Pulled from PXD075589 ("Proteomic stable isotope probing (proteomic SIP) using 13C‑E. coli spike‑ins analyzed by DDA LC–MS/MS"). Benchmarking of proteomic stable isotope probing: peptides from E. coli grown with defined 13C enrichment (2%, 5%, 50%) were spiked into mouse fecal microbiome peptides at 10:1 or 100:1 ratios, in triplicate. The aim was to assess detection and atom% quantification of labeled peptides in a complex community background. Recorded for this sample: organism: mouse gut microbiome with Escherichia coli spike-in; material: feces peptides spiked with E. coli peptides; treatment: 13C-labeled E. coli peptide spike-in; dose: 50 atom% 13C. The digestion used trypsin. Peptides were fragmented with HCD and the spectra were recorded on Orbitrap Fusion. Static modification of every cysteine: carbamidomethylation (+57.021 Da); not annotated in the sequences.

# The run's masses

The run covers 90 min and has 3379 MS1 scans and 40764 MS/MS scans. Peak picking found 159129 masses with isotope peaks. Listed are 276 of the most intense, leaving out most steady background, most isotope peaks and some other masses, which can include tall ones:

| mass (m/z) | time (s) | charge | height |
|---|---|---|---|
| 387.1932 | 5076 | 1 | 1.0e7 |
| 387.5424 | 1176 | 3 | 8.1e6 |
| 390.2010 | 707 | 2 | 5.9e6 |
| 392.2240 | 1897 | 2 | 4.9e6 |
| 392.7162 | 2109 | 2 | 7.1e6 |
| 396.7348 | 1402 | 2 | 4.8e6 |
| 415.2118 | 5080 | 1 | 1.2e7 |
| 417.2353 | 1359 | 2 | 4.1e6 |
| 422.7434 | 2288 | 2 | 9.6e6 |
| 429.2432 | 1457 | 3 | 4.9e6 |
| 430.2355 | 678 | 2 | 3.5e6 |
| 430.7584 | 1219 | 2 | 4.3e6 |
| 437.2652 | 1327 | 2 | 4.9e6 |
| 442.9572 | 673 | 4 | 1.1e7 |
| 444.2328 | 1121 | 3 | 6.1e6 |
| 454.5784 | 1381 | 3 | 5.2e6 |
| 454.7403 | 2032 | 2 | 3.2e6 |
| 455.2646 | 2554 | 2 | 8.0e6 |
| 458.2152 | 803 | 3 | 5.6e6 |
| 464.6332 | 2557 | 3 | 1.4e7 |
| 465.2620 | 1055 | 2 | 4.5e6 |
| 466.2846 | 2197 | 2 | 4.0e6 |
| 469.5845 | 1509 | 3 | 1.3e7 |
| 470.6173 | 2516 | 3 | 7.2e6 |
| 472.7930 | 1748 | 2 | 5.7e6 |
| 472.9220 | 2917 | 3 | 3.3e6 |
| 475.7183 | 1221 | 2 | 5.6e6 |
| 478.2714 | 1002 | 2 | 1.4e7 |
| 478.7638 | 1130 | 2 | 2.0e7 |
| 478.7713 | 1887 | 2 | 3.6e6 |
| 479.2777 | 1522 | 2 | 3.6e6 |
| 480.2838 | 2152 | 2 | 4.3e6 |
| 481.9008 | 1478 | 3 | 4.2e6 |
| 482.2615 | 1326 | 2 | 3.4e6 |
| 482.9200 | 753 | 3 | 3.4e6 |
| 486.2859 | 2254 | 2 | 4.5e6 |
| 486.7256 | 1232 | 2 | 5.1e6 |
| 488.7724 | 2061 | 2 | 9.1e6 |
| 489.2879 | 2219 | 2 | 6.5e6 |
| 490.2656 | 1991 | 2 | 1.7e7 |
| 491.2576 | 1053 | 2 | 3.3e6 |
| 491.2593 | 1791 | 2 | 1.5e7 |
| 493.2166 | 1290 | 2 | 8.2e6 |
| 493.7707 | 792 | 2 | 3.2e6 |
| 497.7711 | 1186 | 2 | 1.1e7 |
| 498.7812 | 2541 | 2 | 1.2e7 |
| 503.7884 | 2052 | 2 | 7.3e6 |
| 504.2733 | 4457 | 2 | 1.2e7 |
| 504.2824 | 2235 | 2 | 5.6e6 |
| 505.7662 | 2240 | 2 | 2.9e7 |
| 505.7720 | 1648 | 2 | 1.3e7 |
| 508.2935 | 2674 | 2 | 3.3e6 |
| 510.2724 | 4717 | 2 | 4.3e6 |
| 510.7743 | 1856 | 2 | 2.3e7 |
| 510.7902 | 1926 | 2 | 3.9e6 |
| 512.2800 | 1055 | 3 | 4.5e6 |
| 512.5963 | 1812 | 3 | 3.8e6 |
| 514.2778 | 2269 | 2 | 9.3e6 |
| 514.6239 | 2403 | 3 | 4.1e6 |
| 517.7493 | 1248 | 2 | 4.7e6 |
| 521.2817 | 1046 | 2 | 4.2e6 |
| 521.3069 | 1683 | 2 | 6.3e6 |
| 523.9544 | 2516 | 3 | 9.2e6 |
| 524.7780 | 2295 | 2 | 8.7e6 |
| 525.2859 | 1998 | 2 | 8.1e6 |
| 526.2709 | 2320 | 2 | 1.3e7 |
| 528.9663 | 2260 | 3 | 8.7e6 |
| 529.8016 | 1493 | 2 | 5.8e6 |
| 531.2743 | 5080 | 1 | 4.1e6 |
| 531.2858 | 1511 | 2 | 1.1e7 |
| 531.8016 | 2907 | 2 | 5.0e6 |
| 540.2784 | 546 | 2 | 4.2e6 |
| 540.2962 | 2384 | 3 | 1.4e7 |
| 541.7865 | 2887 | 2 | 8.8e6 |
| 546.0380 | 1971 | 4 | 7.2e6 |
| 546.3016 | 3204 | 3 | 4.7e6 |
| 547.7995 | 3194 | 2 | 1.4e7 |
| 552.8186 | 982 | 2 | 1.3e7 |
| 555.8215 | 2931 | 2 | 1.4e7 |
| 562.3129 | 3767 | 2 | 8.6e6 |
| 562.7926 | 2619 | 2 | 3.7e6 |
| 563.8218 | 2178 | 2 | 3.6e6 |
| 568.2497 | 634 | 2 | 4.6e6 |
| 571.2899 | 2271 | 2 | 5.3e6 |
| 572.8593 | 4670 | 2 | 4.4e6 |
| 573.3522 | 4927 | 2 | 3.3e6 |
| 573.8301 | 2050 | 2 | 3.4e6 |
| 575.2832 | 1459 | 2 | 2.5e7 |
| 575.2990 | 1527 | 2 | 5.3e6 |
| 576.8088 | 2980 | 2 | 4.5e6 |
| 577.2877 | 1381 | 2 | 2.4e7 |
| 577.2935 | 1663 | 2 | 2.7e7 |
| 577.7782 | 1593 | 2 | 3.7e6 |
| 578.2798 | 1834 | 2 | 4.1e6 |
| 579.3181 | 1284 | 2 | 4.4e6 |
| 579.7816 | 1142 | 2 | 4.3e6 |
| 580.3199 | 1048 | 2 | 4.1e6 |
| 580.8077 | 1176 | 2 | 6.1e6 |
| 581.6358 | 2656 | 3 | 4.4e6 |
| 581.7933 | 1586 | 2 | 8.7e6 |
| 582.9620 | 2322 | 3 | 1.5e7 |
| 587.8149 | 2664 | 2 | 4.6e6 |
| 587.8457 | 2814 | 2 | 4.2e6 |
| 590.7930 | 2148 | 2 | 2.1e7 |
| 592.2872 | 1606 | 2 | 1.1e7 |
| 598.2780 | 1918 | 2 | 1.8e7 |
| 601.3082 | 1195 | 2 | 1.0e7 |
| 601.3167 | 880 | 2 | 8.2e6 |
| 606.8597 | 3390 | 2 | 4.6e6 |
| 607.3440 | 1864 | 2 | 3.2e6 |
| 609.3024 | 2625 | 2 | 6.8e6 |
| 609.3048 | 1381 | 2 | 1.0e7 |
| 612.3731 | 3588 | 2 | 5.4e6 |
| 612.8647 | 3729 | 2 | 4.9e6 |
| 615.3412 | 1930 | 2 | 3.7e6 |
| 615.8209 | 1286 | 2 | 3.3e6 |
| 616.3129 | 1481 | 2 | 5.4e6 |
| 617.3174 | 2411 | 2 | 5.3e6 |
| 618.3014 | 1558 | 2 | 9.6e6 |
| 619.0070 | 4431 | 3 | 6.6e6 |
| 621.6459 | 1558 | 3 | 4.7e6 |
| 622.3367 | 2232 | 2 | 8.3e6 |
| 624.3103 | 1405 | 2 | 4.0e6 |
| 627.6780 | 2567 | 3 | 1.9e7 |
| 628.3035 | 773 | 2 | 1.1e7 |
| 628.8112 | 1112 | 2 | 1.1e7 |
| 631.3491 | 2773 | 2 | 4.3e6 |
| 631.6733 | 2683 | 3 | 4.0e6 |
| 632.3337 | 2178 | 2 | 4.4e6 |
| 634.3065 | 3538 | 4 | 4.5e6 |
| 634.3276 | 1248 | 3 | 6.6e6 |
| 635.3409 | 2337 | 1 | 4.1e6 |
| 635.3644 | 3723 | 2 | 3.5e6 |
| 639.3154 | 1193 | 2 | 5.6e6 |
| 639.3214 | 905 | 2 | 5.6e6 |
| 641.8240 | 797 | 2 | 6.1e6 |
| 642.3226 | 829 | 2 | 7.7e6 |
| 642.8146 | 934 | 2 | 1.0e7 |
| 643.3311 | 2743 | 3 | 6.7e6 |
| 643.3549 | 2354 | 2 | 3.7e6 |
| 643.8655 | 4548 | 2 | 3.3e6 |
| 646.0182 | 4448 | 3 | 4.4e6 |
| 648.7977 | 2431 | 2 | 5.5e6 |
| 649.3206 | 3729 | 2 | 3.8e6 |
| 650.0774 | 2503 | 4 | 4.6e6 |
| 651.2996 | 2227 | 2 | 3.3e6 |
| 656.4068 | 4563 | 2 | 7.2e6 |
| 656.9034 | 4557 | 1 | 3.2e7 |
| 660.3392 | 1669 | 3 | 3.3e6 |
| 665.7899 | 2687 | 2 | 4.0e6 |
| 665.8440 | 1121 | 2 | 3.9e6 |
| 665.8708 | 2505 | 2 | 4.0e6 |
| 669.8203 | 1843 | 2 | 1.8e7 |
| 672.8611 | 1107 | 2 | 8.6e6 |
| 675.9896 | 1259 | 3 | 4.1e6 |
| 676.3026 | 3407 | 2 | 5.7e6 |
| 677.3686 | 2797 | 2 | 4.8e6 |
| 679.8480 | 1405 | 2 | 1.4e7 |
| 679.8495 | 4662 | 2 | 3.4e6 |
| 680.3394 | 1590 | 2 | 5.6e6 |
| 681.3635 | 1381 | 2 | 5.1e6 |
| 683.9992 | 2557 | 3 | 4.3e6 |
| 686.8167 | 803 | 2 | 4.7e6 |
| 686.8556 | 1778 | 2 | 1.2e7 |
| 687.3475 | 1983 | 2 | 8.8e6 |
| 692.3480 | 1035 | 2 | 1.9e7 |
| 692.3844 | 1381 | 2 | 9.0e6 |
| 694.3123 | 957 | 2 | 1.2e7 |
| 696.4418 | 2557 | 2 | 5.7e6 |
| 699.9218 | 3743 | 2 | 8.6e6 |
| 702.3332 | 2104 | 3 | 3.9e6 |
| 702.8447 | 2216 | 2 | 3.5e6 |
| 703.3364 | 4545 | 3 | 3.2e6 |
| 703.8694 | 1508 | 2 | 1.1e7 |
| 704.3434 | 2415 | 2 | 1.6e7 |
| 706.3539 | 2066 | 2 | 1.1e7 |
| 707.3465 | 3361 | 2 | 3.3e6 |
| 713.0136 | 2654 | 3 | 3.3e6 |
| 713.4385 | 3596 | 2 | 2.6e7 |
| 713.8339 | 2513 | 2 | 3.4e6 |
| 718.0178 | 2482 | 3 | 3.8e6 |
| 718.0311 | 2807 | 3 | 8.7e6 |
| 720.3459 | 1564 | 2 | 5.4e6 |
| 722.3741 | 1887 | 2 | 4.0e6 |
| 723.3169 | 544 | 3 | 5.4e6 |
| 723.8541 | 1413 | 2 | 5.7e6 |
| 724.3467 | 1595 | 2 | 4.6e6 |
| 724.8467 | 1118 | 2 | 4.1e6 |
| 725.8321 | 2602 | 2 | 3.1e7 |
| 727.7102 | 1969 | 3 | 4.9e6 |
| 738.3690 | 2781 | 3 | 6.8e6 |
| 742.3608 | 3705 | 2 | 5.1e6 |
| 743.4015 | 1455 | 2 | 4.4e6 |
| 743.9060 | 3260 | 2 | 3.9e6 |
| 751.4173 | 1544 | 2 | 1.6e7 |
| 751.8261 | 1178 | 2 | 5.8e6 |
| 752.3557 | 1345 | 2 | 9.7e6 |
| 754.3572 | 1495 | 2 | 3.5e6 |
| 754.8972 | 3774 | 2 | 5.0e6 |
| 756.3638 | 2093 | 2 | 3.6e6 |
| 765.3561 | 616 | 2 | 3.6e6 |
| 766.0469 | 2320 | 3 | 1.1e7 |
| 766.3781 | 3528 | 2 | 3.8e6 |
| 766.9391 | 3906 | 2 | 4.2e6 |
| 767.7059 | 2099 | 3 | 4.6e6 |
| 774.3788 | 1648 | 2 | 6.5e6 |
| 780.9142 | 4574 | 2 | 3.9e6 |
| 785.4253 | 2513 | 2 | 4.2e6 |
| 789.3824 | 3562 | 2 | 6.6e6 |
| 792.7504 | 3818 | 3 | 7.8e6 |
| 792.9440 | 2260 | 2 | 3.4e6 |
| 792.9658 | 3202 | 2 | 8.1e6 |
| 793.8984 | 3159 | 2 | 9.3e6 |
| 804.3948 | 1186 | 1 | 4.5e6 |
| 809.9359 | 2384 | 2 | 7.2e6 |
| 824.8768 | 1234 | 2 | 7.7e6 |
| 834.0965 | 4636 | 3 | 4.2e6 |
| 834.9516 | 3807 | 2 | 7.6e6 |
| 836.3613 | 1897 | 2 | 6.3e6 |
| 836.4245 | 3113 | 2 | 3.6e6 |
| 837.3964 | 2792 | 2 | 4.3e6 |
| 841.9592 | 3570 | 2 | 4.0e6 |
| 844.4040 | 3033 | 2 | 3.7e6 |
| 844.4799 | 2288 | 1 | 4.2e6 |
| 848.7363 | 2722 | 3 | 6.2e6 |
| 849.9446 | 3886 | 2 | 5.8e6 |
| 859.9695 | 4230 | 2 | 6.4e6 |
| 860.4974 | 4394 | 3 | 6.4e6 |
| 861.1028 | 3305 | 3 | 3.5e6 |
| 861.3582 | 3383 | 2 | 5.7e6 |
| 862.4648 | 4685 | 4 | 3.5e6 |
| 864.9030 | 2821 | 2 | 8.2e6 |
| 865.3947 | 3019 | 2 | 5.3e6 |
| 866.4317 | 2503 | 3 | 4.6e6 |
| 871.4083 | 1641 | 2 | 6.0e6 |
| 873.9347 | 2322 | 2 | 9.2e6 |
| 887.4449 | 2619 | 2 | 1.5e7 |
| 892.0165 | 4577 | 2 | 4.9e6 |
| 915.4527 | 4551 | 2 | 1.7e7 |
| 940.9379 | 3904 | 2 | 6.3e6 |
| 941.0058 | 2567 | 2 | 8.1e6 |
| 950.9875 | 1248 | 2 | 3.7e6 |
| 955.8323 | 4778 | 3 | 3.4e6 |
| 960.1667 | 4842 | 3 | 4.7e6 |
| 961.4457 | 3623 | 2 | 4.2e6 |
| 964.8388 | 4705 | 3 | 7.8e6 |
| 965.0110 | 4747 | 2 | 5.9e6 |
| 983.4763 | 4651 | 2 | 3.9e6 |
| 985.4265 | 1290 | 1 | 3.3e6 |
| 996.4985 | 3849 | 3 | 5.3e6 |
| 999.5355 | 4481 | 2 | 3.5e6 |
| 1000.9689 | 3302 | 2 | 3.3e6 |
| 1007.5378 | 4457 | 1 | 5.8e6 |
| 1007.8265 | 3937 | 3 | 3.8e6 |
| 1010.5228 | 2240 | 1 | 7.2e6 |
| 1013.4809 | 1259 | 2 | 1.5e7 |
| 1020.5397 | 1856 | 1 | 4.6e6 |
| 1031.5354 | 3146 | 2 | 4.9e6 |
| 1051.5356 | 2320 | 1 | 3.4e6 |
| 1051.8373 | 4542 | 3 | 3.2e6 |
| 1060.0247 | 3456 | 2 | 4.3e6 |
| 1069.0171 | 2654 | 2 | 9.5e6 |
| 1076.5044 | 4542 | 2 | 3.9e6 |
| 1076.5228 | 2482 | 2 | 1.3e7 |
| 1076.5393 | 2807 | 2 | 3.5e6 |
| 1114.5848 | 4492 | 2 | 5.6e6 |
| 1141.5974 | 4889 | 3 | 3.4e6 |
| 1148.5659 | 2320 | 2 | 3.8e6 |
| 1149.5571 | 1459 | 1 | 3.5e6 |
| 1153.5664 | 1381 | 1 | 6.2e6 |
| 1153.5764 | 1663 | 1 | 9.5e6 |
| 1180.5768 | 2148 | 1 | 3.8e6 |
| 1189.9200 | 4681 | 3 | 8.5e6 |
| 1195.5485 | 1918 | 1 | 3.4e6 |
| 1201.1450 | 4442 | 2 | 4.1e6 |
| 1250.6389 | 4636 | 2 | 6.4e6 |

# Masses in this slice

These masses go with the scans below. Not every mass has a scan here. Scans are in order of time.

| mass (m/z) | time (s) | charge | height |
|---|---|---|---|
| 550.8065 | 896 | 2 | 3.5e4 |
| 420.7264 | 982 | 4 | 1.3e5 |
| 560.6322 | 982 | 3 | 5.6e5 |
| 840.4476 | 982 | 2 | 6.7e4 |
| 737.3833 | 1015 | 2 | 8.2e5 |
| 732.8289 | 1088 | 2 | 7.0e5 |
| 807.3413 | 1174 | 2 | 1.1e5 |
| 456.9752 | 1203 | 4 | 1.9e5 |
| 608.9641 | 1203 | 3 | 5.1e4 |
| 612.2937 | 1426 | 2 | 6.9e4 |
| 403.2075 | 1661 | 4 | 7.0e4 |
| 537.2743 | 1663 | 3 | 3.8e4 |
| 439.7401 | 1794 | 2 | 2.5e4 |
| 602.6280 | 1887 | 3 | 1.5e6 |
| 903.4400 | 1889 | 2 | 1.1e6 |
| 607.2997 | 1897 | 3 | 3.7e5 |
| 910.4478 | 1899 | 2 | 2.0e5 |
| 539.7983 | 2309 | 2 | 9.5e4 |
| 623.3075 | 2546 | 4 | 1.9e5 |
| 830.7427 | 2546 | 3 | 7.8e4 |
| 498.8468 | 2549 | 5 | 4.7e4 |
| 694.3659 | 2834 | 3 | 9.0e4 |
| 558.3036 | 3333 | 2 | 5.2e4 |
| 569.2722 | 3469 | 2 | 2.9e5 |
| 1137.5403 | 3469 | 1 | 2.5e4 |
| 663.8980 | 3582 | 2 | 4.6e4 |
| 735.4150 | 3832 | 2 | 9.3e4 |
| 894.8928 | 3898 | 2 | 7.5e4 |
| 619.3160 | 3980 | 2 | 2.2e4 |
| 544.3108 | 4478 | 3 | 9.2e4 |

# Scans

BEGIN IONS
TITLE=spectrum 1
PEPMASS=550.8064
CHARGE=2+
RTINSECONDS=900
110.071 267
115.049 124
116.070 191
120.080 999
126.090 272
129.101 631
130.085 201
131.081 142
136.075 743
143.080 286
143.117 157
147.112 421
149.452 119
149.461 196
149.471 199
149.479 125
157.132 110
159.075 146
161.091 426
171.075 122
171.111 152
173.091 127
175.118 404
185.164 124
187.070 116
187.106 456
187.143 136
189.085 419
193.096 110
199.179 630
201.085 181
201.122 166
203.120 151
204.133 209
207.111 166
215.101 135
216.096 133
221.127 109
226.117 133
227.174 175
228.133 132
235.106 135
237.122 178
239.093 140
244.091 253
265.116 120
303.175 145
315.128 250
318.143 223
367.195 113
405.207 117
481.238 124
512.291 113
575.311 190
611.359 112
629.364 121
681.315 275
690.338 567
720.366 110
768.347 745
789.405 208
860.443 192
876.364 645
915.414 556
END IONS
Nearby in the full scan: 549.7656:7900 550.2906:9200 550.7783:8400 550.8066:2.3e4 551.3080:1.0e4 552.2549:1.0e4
Best candidate: DKDIQIVGGR (0.60); something unlisted (0.40)
Ions assigned: {"y1": 175.118, "y6": 629.364, "b2-H2O": 226.117}

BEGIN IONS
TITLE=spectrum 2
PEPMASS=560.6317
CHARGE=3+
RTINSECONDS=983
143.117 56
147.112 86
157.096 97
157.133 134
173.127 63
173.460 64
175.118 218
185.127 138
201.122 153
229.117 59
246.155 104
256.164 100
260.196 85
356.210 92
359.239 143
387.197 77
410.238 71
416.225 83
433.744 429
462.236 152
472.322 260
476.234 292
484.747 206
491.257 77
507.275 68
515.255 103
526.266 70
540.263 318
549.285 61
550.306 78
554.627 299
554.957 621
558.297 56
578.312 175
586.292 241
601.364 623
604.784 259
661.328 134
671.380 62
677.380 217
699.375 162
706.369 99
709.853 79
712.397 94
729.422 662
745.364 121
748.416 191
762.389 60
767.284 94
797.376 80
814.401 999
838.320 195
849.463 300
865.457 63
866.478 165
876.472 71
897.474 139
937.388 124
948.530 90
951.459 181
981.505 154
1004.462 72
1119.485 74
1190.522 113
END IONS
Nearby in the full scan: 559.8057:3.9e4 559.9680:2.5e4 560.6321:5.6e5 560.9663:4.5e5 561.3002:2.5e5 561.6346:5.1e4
Best candidate: RTEQALDHQELIAR (0.99)
Ions assigned: {"y1": 175.118, "y2": 246.155, "y3": 359.239, "y4": 472.322, "y5": 601.364, "y6": 729.422, "y7": 866.478, "y7++": 433.744, "y8": 981.505, "y8++": 491.257, "y13++": 762.389, "b3": 387.197, "b4": 515.255, "b5": 586.292, "b6": 699.375, "b7": 814.401, "b8": 951.459, "b8++": 476.234, "b9++": 540.263, "b10++": 604.784, "b11++": 661.328, "y6-NH3": 712.397, "y6-H2O++": 356.210, "b7-NH3": 797.376, "a5": 558.297, "a6": 671.380, "parent-H2O+++": 554.627, "parent-NH3+++": 554.957, "AL-CO internal": 157.133, "AL internal": 185.127, "LD-CO internal": 201.122, "LD internal": 229.117}

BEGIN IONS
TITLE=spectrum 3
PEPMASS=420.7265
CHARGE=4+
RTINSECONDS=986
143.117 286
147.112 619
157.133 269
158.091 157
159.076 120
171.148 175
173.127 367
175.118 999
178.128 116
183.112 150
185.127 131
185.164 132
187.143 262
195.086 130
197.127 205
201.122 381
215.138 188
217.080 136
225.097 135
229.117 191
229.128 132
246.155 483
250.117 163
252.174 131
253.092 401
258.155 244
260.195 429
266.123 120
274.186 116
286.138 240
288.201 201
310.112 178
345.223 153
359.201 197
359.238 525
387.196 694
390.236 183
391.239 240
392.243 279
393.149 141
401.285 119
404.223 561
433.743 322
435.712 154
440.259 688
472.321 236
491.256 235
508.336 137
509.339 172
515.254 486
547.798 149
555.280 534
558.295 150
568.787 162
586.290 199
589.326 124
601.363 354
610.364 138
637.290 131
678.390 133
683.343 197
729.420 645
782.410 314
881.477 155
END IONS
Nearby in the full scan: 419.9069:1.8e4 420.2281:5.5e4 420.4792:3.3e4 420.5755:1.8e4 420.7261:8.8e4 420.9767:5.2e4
The same neutral mass as scan 2, in a different charge state and at about the same time. Shared peaks include that scan's y1, y2, y3, y4, y5, y6, y7++ and y8++.
Best candidate: RTEQALDHQELIAR (0.99)
Ions assigned: {"y1": 175.118, "y2": 246.155, "y3": 359.238, "y4": 472.321, "y5": 601.363, "y6": 729.420, "y7++": 433.743, "y8++": 491.256, "y9++": 547.798, "b2": 258.155, "b3": 387.196, "b4": 515.254, "b5": 586.290, "y1-NH3": 158.091, "y2-NH3": 229.128, "a3": 359.201, "a5": 558.295}

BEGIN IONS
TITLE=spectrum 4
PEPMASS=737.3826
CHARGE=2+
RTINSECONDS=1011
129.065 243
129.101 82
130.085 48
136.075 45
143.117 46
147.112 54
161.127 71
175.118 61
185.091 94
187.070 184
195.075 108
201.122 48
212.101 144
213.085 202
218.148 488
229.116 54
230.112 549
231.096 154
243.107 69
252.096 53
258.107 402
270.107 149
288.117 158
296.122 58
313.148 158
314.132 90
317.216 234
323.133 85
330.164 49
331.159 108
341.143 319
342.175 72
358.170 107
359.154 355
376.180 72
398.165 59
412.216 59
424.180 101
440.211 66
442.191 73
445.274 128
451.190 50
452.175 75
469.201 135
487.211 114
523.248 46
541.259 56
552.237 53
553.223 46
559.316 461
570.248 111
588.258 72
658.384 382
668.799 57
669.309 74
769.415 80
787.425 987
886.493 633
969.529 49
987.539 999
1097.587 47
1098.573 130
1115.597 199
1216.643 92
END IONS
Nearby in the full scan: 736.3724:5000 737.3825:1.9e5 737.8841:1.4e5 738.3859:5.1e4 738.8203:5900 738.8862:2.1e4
Best candidate: no reliable match

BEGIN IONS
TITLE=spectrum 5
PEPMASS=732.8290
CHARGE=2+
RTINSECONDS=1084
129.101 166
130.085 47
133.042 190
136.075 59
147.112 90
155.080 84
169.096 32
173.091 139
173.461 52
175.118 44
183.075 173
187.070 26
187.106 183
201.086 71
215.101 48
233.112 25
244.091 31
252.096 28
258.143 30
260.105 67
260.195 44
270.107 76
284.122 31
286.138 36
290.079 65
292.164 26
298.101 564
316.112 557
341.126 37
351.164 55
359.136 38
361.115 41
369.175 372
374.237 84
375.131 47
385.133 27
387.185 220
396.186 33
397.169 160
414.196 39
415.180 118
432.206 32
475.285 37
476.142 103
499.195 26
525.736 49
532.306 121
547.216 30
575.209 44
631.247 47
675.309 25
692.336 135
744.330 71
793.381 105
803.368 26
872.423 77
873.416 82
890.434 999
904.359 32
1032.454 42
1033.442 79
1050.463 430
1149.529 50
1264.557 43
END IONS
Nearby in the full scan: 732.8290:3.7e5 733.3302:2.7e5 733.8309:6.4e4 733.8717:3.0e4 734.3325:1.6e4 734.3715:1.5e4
Best candidate: EADVCPTCGTNLK (0.99)
Ions assigned: {"y1": 147.112, "y2": 260.195, "y3": 374.237, "y4": 475.285, "y5": 532.306, "y6": 692.336, "y7": 793.381, "y8": 890.434, "y9": 1050.463, "y9++": 525.736, "y10": 1149.529, "y11": 1264.557, "b2": 201.086, "b3": 316.112, "b4": 415.180, "b5": 575.209, "y1-H2O": 129.101, "y1-NH3": 130.085, "y6-NH3": 675.309, "y8-H2O": 872.423, "y8-NH3": 873.416, "y9-H2O": 1032.454, "y9-NH3": 1033.442, "b2-H2O": 183.075, "b3-H2O": 298.101, "b4-H2O": 397.169, "a2": 173.091, "a4": 387.185, "a5": 547.216, "AD internal": 187.070, "DV-CO internal": 187.106, "DV internal": 215.101, "VC internal": 260.105, "ADV internal": 286.138, "CPT-H2O internal": 341.126, "CPT internal": 359.136, "DVC internal": 375.131, "PTCGTN internal": 631.247, "immonium C(cam)": 133.042}

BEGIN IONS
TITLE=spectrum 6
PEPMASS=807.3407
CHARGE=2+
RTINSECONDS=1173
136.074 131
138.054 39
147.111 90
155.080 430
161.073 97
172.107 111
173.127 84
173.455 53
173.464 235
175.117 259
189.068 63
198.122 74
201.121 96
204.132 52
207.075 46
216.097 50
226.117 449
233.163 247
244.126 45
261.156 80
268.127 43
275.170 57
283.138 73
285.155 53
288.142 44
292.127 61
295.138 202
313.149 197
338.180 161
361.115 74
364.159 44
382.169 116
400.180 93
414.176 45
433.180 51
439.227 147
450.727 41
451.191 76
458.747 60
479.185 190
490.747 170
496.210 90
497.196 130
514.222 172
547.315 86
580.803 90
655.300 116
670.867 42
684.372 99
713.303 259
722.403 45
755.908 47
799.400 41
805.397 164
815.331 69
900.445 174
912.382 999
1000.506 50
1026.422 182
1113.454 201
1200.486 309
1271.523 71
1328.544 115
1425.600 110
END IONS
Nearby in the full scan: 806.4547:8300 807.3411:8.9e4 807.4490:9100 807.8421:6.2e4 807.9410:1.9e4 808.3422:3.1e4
Best candidate: GMPGASSNPCSETYR (0.99)
Ions assigned: {"y1": 175.117, "y2": 338.180, "y3": 439.227, "y5": 655.300, "y6": 815.331, "y7": 912.382, "y8": 1026.422, "y9": 1113.454, "y10": 1200.486, "y11": 1271.523, "y12": 1328.544, "y13": 1425.600, "y13++": 713.303, "b2": 189.068, "b5": 414.176, "a2": 161.073, "GAS internal": 216.097, "PGA internal": 226.117, "PGAS internal": 313.149, "PGASS internal": 400.180, "PGASSN internal": 514.222, "immonium Y": 136.074}

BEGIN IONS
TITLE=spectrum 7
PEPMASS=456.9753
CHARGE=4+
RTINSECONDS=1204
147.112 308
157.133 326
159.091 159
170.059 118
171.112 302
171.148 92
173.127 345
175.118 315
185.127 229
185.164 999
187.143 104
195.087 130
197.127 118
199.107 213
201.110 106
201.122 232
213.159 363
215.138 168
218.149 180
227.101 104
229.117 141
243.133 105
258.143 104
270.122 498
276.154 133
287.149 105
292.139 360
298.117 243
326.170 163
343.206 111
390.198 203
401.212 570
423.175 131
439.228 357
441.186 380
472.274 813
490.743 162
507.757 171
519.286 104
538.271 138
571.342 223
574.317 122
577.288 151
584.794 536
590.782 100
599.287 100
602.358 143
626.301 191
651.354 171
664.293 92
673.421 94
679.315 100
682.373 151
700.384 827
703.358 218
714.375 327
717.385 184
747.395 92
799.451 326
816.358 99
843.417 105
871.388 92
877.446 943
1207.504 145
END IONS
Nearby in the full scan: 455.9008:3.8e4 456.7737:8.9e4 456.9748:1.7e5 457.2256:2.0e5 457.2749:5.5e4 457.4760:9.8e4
Best candidate: QWGSPTPGHPELHPER (0.90)
Ions assigned: {"y1": 175.118, "y3": 401.212, "y3++": 201.110, "y4": 538.271, "y5": 651.354, "y7": 877.446, "y7++": 439.228, "y8++": 507.757, "y10++": 584.794, "y10+++": 390.198, "b2-NH3": 298.117, "b4-H2O": 441.186, "a2": 287.149, "PGH internal": 292.139, "immonium W": 159.091}

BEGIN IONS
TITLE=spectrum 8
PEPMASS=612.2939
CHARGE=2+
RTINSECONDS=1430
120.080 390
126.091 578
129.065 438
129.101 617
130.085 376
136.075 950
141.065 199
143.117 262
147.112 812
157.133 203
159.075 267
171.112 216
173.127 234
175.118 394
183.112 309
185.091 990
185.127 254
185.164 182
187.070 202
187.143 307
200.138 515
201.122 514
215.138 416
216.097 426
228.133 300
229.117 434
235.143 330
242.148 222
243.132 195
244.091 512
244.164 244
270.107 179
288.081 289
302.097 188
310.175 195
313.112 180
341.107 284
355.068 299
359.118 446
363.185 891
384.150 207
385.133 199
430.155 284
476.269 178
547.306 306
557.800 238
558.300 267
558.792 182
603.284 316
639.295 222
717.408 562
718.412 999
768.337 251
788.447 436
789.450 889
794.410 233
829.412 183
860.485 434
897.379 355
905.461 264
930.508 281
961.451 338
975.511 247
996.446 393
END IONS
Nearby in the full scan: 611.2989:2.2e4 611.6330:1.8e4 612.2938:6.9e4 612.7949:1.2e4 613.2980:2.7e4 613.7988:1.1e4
Best candidate: QVVEEFESEK (0.99)
Ions assigned: {"y1": 147.112, "y3": 363.185, "y5": 639.295, "y6": 768.337, "y7": 897.379, "y8": 996.446, "b2": 228.133, "y1-H2O": 129.101, "y1-NH3": 130.085, "b3-NH3": 310.175, "a2": 200.138, "parent-H2O++": 603.284, "immonium F": 120.080}

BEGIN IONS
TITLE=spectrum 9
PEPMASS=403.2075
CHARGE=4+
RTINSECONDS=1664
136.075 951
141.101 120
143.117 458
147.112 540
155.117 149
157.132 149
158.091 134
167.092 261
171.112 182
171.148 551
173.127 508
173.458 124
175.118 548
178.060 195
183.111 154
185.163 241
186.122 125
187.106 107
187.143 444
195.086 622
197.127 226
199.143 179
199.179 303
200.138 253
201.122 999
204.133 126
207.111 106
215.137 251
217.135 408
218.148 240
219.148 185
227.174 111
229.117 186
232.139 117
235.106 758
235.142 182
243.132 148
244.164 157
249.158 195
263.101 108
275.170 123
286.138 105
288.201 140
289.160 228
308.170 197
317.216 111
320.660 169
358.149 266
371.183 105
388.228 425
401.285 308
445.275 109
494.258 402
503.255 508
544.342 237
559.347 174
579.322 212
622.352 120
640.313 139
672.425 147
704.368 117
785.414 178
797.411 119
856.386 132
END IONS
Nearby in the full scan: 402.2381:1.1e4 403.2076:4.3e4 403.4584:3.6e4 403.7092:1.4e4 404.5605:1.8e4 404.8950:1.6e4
Best candidate: IGHYLGLDTHDVGGR (0.99)
Ions assigned: {"y1": 175.118, "y2": 232.139, "y3": 289.160, "y4": 388.228, "y5": 503.255, "y6": 640.313, "y6++": 320.660, "y7++": 371.183, "y8": 856.386, "b2": 171.112, "b3": 308.170, "y1-NH3": 158.091, "a2": 143.117, "GLD internal": 286.138, "GHY internal": 358.149, "immonium Y": 136.075}

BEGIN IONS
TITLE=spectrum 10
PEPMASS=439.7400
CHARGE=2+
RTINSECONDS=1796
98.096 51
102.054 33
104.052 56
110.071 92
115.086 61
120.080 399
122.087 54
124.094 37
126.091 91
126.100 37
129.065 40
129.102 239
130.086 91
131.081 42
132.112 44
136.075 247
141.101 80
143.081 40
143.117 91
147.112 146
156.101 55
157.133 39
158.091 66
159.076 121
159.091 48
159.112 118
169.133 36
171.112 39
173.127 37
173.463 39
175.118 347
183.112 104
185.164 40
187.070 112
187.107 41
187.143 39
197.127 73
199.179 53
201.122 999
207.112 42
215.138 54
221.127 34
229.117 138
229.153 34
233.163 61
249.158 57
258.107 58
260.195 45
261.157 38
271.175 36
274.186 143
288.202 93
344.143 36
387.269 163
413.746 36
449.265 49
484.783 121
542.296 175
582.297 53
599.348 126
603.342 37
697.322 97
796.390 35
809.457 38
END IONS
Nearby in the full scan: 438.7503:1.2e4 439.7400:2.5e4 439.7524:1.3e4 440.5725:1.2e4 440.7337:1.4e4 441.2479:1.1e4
Best candidate: unidentified

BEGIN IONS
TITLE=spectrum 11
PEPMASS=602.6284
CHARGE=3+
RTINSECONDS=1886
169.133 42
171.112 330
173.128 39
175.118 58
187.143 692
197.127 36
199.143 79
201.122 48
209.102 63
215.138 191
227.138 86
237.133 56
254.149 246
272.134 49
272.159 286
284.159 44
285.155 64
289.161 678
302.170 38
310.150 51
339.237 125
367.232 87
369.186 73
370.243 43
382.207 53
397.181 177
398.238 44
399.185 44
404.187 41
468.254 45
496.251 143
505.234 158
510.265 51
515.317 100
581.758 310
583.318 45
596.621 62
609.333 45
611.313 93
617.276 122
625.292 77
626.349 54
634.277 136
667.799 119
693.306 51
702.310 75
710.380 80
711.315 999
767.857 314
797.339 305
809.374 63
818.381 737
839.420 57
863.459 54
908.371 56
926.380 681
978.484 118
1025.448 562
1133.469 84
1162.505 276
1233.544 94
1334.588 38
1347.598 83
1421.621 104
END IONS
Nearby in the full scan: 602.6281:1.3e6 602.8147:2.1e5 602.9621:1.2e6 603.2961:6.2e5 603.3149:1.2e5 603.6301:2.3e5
Best candidate: GITISTAHVEYETDNR (0.99)
Ions assigned: {"y1": 175.118, "y2": 289.161, "y3": 404.187, "y4": 505.234, "y5": 634.277, "y6": 797.339, "y7": 926.380, "y8": 1025.448, "y9": 1162.505, "y9++": 581.758, "y10": 1233.544, "y10++": 617.276, "y11": 1334.588, "y11++": 667.799, "y12": 1421.621, "y12++": 711.315, "y13++": 767.857, "y14++": 818.381, "b2": 171.112, "b3": 272.159, "y2-NH3": 272.134, "y7-H2O": 908.371, "y12-H2O++": 702.310, "y14-H2O++": 809.374, "b3-H2O": 254.149, "b4-H2O": 367.232, "b7-H2O": 626.349, "b8-H2O++": 382.207, "parent-H2O+++": 596.621, "IS-CO internal": 173.128, "IT-CO internal": 187.143, "IT-H2O internal": 197.127, "IS internal": 201.122, "AH internal": 209.102, "IT internal": 215.138, "HV internal": 237.133, "TIS-H2O internal": 284.159, "TIS internal": 302.170, "TAH internal": 310.150, "STAH internal": 397.181}

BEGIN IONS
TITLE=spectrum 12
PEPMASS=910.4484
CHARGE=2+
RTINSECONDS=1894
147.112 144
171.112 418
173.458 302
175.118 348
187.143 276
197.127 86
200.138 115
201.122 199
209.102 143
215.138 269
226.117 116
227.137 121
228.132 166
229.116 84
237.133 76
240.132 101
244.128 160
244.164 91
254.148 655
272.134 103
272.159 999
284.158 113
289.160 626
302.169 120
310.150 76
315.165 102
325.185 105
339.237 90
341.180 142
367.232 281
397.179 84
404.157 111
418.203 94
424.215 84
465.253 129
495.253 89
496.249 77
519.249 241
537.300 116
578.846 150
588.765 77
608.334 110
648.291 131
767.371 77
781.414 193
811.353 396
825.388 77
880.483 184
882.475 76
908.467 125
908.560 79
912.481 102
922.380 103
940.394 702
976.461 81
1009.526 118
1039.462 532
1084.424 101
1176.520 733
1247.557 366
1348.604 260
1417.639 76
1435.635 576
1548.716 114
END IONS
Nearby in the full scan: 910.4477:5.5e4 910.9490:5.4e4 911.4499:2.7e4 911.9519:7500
Best candidate: unknown

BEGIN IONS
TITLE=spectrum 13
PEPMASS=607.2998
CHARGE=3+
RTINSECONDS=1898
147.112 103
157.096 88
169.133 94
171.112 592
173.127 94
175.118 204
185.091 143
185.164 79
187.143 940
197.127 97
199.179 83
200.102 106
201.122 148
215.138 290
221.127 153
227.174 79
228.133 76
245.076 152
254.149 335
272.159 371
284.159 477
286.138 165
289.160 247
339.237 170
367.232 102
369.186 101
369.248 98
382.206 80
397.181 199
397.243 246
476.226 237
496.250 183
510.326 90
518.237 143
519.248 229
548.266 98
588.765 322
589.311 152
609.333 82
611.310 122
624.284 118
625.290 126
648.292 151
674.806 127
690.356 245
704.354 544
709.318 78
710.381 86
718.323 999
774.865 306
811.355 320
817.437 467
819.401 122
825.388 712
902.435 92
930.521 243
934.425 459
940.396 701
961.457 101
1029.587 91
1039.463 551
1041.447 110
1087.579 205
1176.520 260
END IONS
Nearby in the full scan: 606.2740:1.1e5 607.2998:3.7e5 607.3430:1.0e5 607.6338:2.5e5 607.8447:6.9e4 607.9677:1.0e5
Best candidate: no confident match

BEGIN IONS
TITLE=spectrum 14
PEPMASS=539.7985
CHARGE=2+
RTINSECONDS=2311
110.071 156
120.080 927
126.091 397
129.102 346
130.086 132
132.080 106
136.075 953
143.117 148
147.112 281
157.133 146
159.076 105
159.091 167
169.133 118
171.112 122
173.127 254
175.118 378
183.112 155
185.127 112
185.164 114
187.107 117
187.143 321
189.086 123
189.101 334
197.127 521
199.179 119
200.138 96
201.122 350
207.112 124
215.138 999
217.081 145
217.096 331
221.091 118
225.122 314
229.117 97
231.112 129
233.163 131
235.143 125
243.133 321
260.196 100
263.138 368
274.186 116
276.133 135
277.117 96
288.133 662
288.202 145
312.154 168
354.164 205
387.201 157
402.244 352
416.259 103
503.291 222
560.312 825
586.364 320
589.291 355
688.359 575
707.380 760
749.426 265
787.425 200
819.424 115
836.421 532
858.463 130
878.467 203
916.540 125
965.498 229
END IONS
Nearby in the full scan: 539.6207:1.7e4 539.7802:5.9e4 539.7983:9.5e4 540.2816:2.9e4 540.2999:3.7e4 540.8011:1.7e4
Best candidate: ISEYVAQLR (0.95)
Ions assigned: {"y1": 175.118, "y2": 288.202, "y3": 416.259, "y5": 586.364, "y6": 749.426, "y7": 878.467, "y8": 965.498, "b2": 201.122, "b2-H2O": 183.112, "b3-H2O": 312.154, "a2": 173.127, "immonium Y": 136.075}

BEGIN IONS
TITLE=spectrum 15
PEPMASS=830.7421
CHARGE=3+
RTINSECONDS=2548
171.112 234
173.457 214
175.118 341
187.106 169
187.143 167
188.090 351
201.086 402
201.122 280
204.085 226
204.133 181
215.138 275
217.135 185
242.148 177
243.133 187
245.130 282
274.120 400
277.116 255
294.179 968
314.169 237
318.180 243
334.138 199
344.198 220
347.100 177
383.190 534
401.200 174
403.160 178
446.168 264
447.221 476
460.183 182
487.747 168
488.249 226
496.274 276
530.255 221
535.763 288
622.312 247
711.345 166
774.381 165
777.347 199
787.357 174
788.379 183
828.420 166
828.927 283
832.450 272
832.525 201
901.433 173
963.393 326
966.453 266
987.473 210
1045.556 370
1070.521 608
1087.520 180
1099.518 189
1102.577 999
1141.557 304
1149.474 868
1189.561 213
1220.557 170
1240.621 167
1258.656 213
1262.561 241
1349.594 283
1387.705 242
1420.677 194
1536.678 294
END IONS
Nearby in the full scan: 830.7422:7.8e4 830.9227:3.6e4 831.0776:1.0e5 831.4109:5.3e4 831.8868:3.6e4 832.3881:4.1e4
Best candidate: LGFEIEASHHEVAPGQHEIDFK (0.90)
Ions assigned: {"y2": 294.179, "y9": 1070.521, "y9++": 535.763, "y10": 1141.557, "y11": 1240.621, "y16++": 901.433, "b2": 171.112, "b3": 318.180, "b4": 447.221, "b13": 1420.677, "b9-H2O": 966.453, "IEA internal": 314.169, "GFE internal": 334.138, "IEAS internal": 401.200}
Probable co-eluting peptide: ICEGVGPVNISVSSSR (2+), giving y1 175.118, b2 274.120, b3 403.160, b4 460.183, y6 622.312, y10 1045.556, y11 1102.577, y14 1387.705

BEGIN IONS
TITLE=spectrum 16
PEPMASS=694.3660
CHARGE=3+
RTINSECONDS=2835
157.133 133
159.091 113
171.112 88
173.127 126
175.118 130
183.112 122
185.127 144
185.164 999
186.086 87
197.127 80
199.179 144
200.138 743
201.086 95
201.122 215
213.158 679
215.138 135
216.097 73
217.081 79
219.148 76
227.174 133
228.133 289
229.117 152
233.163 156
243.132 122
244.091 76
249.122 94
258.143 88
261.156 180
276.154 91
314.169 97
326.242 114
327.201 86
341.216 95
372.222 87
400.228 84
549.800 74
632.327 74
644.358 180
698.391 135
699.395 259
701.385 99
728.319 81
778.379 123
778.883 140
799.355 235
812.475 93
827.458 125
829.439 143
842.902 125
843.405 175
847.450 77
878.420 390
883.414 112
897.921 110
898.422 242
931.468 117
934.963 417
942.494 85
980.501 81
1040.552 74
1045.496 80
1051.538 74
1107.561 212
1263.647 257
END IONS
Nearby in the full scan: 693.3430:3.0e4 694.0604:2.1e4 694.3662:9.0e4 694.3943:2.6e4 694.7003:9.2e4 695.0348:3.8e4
Best candidate: VIIAEYEGVGDKYPLSAEK (0.90)
Ions assigned: {"y2": 276.154, "y6": 644.358, "y10": 1107.561, "y12": 1263.647, "y12++": 632.327, "y14++": 778.379, "y15++": 842.902, "y16++": 878.420, "y17++": 934.963, "b2": 213.158, "b3": 326.242, "y2-H2O": 258.143, "y6-NH3++": 314.169, "a2": 185.164, "y14++ 13C": 778.883, "y15++ 13C": 843.405}

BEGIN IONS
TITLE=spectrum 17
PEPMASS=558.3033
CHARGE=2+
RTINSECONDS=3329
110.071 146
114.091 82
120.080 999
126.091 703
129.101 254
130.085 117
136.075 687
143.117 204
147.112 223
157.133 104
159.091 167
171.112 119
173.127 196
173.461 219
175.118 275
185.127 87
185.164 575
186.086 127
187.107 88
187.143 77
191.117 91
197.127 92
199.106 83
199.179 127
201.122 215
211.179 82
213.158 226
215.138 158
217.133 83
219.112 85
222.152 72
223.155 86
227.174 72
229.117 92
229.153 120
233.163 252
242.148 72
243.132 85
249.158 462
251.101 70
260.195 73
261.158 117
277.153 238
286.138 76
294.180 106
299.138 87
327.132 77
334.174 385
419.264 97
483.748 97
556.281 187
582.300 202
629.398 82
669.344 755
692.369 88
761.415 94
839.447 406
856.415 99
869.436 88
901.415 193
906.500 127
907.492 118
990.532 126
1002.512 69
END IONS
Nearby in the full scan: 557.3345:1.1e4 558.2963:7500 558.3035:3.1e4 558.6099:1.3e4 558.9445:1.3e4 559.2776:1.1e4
Best candidate: no peptide assigned

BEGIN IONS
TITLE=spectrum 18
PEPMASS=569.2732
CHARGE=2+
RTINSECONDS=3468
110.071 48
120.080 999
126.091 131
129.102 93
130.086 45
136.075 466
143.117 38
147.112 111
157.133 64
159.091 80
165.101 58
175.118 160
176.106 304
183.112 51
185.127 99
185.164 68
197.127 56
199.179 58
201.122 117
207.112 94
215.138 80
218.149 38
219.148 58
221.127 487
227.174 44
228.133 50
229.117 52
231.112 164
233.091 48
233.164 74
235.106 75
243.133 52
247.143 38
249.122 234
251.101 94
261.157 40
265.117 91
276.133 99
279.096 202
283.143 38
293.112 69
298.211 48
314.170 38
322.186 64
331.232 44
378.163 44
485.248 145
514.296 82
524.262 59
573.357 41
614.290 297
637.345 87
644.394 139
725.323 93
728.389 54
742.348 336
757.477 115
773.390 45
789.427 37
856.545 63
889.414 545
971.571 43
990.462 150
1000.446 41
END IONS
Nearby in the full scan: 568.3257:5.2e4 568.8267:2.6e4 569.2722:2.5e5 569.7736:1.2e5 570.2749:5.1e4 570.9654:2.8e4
Best candidate: FTFQEYFR (0.99)
Ions assigned: {"y1": 175.118, "y2": 322.186, "y3": 485.248, "y4": 614.290, "y5": 742.348, "y6": 889.414, "y7": 990.462, "b2": 249.122, "y5-NH3": 725.323, "b2-H2O": 231.112, "a2": 221.127, "EY-CO internal": 265.117, "FQ internal": 276.133, "EY internal": 293.112, "immonium F": 120.080, "immonium Y": 136.075}

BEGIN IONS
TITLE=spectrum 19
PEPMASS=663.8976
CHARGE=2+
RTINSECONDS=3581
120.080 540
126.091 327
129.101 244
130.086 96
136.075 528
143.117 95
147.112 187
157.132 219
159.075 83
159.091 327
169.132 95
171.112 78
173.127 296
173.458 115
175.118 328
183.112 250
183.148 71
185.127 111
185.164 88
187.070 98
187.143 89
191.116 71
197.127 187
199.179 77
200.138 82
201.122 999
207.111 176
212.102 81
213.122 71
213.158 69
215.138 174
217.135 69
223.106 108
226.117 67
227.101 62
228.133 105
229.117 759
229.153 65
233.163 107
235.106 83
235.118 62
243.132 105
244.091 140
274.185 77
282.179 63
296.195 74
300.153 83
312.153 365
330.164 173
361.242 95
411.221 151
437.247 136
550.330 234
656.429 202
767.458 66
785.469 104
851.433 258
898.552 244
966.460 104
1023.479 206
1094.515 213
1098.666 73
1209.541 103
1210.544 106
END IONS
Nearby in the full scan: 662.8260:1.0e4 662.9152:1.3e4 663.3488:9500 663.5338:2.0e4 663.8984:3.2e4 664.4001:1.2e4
Best candidate: DITVIEPVVTIK (0.99)
Ions assigned: {"y1": 147.112, "y3": 361.242, "y6": 656.429, "y7": 785.469, "y8": 898.552, "y10": 1098.666, "b2": 229.117, "b3": 330.164, "y1-H2O": 129.101, "y1-NH3": 130.086, "y7-H2O": 767.458, "b3-H2O": 312.153, "b4-H2O": 411.221, "a2": 201.122, "PVV internal": 296.195}

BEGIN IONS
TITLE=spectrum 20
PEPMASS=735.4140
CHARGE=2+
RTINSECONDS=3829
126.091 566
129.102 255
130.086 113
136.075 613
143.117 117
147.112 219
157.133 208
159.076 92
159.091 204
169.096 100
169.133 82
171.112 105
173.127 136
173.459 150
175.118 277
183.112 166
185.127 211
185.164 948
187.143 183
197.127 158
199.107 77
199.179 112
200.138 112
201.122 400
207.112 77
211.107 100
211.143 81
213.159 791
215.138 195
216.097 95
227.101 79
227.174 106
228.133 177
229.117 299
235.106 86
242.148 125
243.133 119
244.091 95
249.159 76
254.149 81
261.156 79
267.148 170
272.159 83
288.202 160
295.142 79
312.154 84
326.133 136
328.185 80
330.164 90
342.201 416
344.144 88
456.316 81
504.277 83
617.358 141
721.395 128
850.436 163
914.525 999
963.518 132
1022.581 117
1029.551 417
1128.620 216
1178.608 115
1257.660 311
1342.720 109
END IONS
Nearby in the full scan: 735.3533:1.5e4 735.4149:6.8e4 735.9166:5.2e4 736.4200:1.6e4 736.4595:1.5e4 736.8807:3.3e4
Best candidate: IVEVDPTVLSELR (0.99)
Ions assigned: {"y1": 175.118, "y2": 288.202, "y4": 504.277, "y5": 617.358, "y8": 914.525, "y9": 1029.551, "y10": 1128.620, "y11": 1257.660, "b2": 213.159, "b3": 342.201, "a2": 185.164, "VDP internal": 312.154, "EVD-H2O internal": 326.133, "VEV internal": 328.185, "LSE internal": 330.164, "EVD internal": 344.144}

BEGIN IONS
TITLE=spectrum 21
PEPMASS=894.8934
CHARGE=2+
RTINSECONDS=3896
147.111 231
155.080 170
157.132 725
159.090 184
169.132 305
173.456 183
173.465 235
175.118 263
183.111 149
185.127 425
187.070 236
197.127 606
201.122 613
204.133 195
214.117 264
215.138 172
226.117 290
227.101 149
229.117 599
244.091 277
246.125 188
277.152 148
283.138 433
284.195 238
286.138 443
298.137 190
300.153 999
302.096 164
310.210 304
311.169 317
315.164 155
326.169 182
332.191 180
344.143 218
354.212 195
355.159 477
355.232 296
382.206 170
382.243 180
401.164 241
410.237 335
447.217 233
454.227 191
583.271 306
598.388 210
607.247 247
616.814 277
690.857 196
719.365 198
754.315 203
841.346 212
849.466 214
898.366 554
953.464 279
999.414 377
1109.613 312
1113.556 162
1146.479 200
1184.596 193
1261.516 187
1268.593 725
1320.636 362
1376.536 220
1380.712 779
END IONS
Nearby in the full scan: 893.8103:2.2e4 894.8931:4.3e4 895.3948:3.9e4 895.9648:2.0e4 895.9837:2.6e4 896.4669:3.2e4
Best candidate: AIDLDDFTGSFCDQGK (0.99)
Ions assigned: {"y1": 147.111, "y2": 204.133, "y3": 332.191, "y4": 447.217, "y5": 607.247, "y6": 754.315, "y7": 841.346, "y8": 898.366, "y9": 999.414, "y10": 1146.479, "y11": 1261.516, "y12": 1376.536, "b2": 185.127, "b3": 300.153, "y3-NH3": 315.164, "a2": 157.132, "DLD internal": 344.143}

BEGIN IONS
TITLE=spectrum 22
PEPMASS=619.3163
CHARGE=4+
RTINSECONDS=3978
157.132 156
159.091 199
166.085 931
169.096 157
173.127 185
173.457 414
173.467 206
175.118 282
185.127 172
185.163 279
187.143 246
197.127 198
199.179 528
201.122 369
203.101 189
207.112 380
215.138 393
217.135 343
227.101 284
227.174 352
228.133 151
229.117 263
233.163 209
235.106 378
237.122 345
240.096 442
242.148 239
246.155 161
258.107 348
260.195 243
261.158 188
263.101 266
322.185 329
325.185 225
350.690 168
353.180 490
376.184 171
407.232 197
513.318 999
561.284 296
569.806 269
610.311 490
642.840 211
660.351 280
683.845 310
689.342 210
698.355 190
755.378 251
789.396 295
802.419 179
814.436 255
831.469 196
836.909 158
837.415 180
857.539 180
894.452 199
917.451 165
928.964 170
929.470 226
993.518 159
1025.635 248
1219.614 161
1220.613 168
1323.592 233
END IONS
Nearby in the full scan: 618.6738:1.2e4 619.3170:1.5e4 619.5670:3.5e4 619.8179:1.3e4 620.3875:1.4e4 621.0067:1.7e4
Best candidate: no peptide assigned

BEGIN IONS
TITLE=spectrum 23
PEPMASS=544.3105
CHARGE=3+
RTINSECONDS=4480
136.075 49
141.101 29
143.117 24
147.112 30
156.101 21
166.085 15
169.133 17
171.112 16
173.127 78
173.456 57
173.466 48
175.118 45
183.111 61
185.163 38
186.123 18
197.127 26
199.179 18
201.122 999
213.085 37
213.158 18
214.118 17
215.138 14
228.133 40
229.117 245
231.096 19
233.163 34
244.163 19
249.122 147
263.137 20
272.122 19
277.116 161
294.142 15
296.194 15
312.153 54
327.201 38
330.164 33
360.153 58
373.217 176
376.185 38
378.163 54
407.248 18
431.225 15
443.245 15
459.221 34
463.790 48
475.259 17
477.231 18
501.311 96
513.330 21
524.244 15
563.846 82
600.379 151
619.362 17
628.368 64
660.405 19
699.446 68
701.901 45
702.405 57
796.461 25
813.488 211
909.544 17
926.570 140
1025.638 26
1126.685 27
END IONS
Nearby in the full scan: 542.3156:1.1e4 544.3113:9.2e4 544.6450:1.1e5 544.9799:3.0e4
Best candidate: DLFETVINVVKPTR (0.99)
Ions assigned: {"y1": 175.118, "y3": 373.217, "y4": 501.311, "y5": 600.379, "y6": 699.446, "y7": 813.488, "y7++": 407.248, "y8": 926.570, "y8++": 463.790, "y9": 1025.638, "y10": 1126.685, "y10++": 563.846, "y11++": 628.368, "y12++": 701.901, "b2": 229.117, "b3": 376.185, "y7-NH3": 796.461, "y8-NH3": 909.544, "y11-H2O++": 619.362, "a2": 201.122, "VI-CO internal": 185.163, "NV-CO internal": 186.123, "ET-H2O internal": 213.085, "VI internal": 213.158, "NV internal": 214.118, "IN internal": 228.133, "ET internal": 231.096, "FE-CO internal": 249.122, "FE internal": 277.116, "ETV-H2O internal": 312.153, "VIN internal": 327.201, "ETV internal": 330.164, "FET-H2O internal": 360.153, "FET internal": 378.163, "ETVI internal": 443.245, "FETV internal": 477.231, "y12++ 13C": 702.405}

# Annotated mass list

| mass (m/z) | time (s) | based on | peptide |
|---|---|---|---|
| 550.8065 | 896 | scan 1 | DKDIQIVGGR (uncertain) |
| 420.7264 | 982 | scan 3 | RTEQALDHQELIAR |
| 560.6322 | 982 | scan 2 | RTEQALDHQELIAR |
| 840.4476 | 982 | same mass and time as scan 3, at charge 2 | RTEQALDHQELIAR |
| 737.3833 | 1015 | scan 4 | no label |
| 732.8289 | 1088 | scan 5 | EADVCPTCGTNLK |
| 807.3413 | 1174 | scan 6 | GMPGASSNPCSETYR |
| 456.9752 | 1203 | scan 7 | QWGSPTPGHPELHPER |
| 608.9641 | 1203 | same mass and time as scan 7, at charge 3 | QWGSPTPGHPELHPER |
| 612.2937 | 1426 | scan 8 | QVVEEFESEK |
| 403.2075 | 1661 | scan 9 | IGHYLGLDTHDVGGR |
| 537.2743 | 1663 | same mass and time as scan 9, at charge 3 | IGHYLGLDTHDVGGR |
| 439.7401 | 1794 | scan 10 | no label |
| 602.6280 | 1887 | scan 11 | GITISTAHVEYETDNR |
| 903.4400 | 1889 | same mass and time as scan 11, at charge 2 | GITISTAHVEYETDNR |
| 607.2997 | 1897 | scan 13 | no label |
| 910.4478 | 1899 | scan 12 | no label |
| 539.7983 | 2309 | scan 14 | ISEYVAQLR |
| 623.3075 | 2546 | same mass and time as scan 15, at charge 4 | LGFEIEASHHEVAPGQHEIDFK |
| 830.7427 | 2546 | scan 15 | LGFEIEASHHEVAPGQHEIDFK |
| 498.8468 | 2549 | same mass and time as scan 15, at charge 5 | LGFEIEASHHEVAPGQHEIDFK |
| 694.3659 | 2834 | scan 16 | VIIAEYEGVGDKYPLSAEK |
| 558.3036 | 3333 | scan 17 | no label |
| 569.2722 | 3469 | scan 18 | FTFQEYFR |
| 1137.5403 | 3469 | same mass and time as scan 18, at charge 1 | FTFQEYFR |
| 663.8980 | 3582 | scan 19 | DITVIEPVVTIK |
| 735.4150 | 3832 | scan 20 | IVEVDPTVLSELR |
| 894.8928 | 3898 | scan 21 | AIDLDDFTGSFCDQGK |
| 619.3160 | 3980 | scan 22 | no label |
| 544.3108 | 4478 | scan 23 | DLFETVINVVKPTR |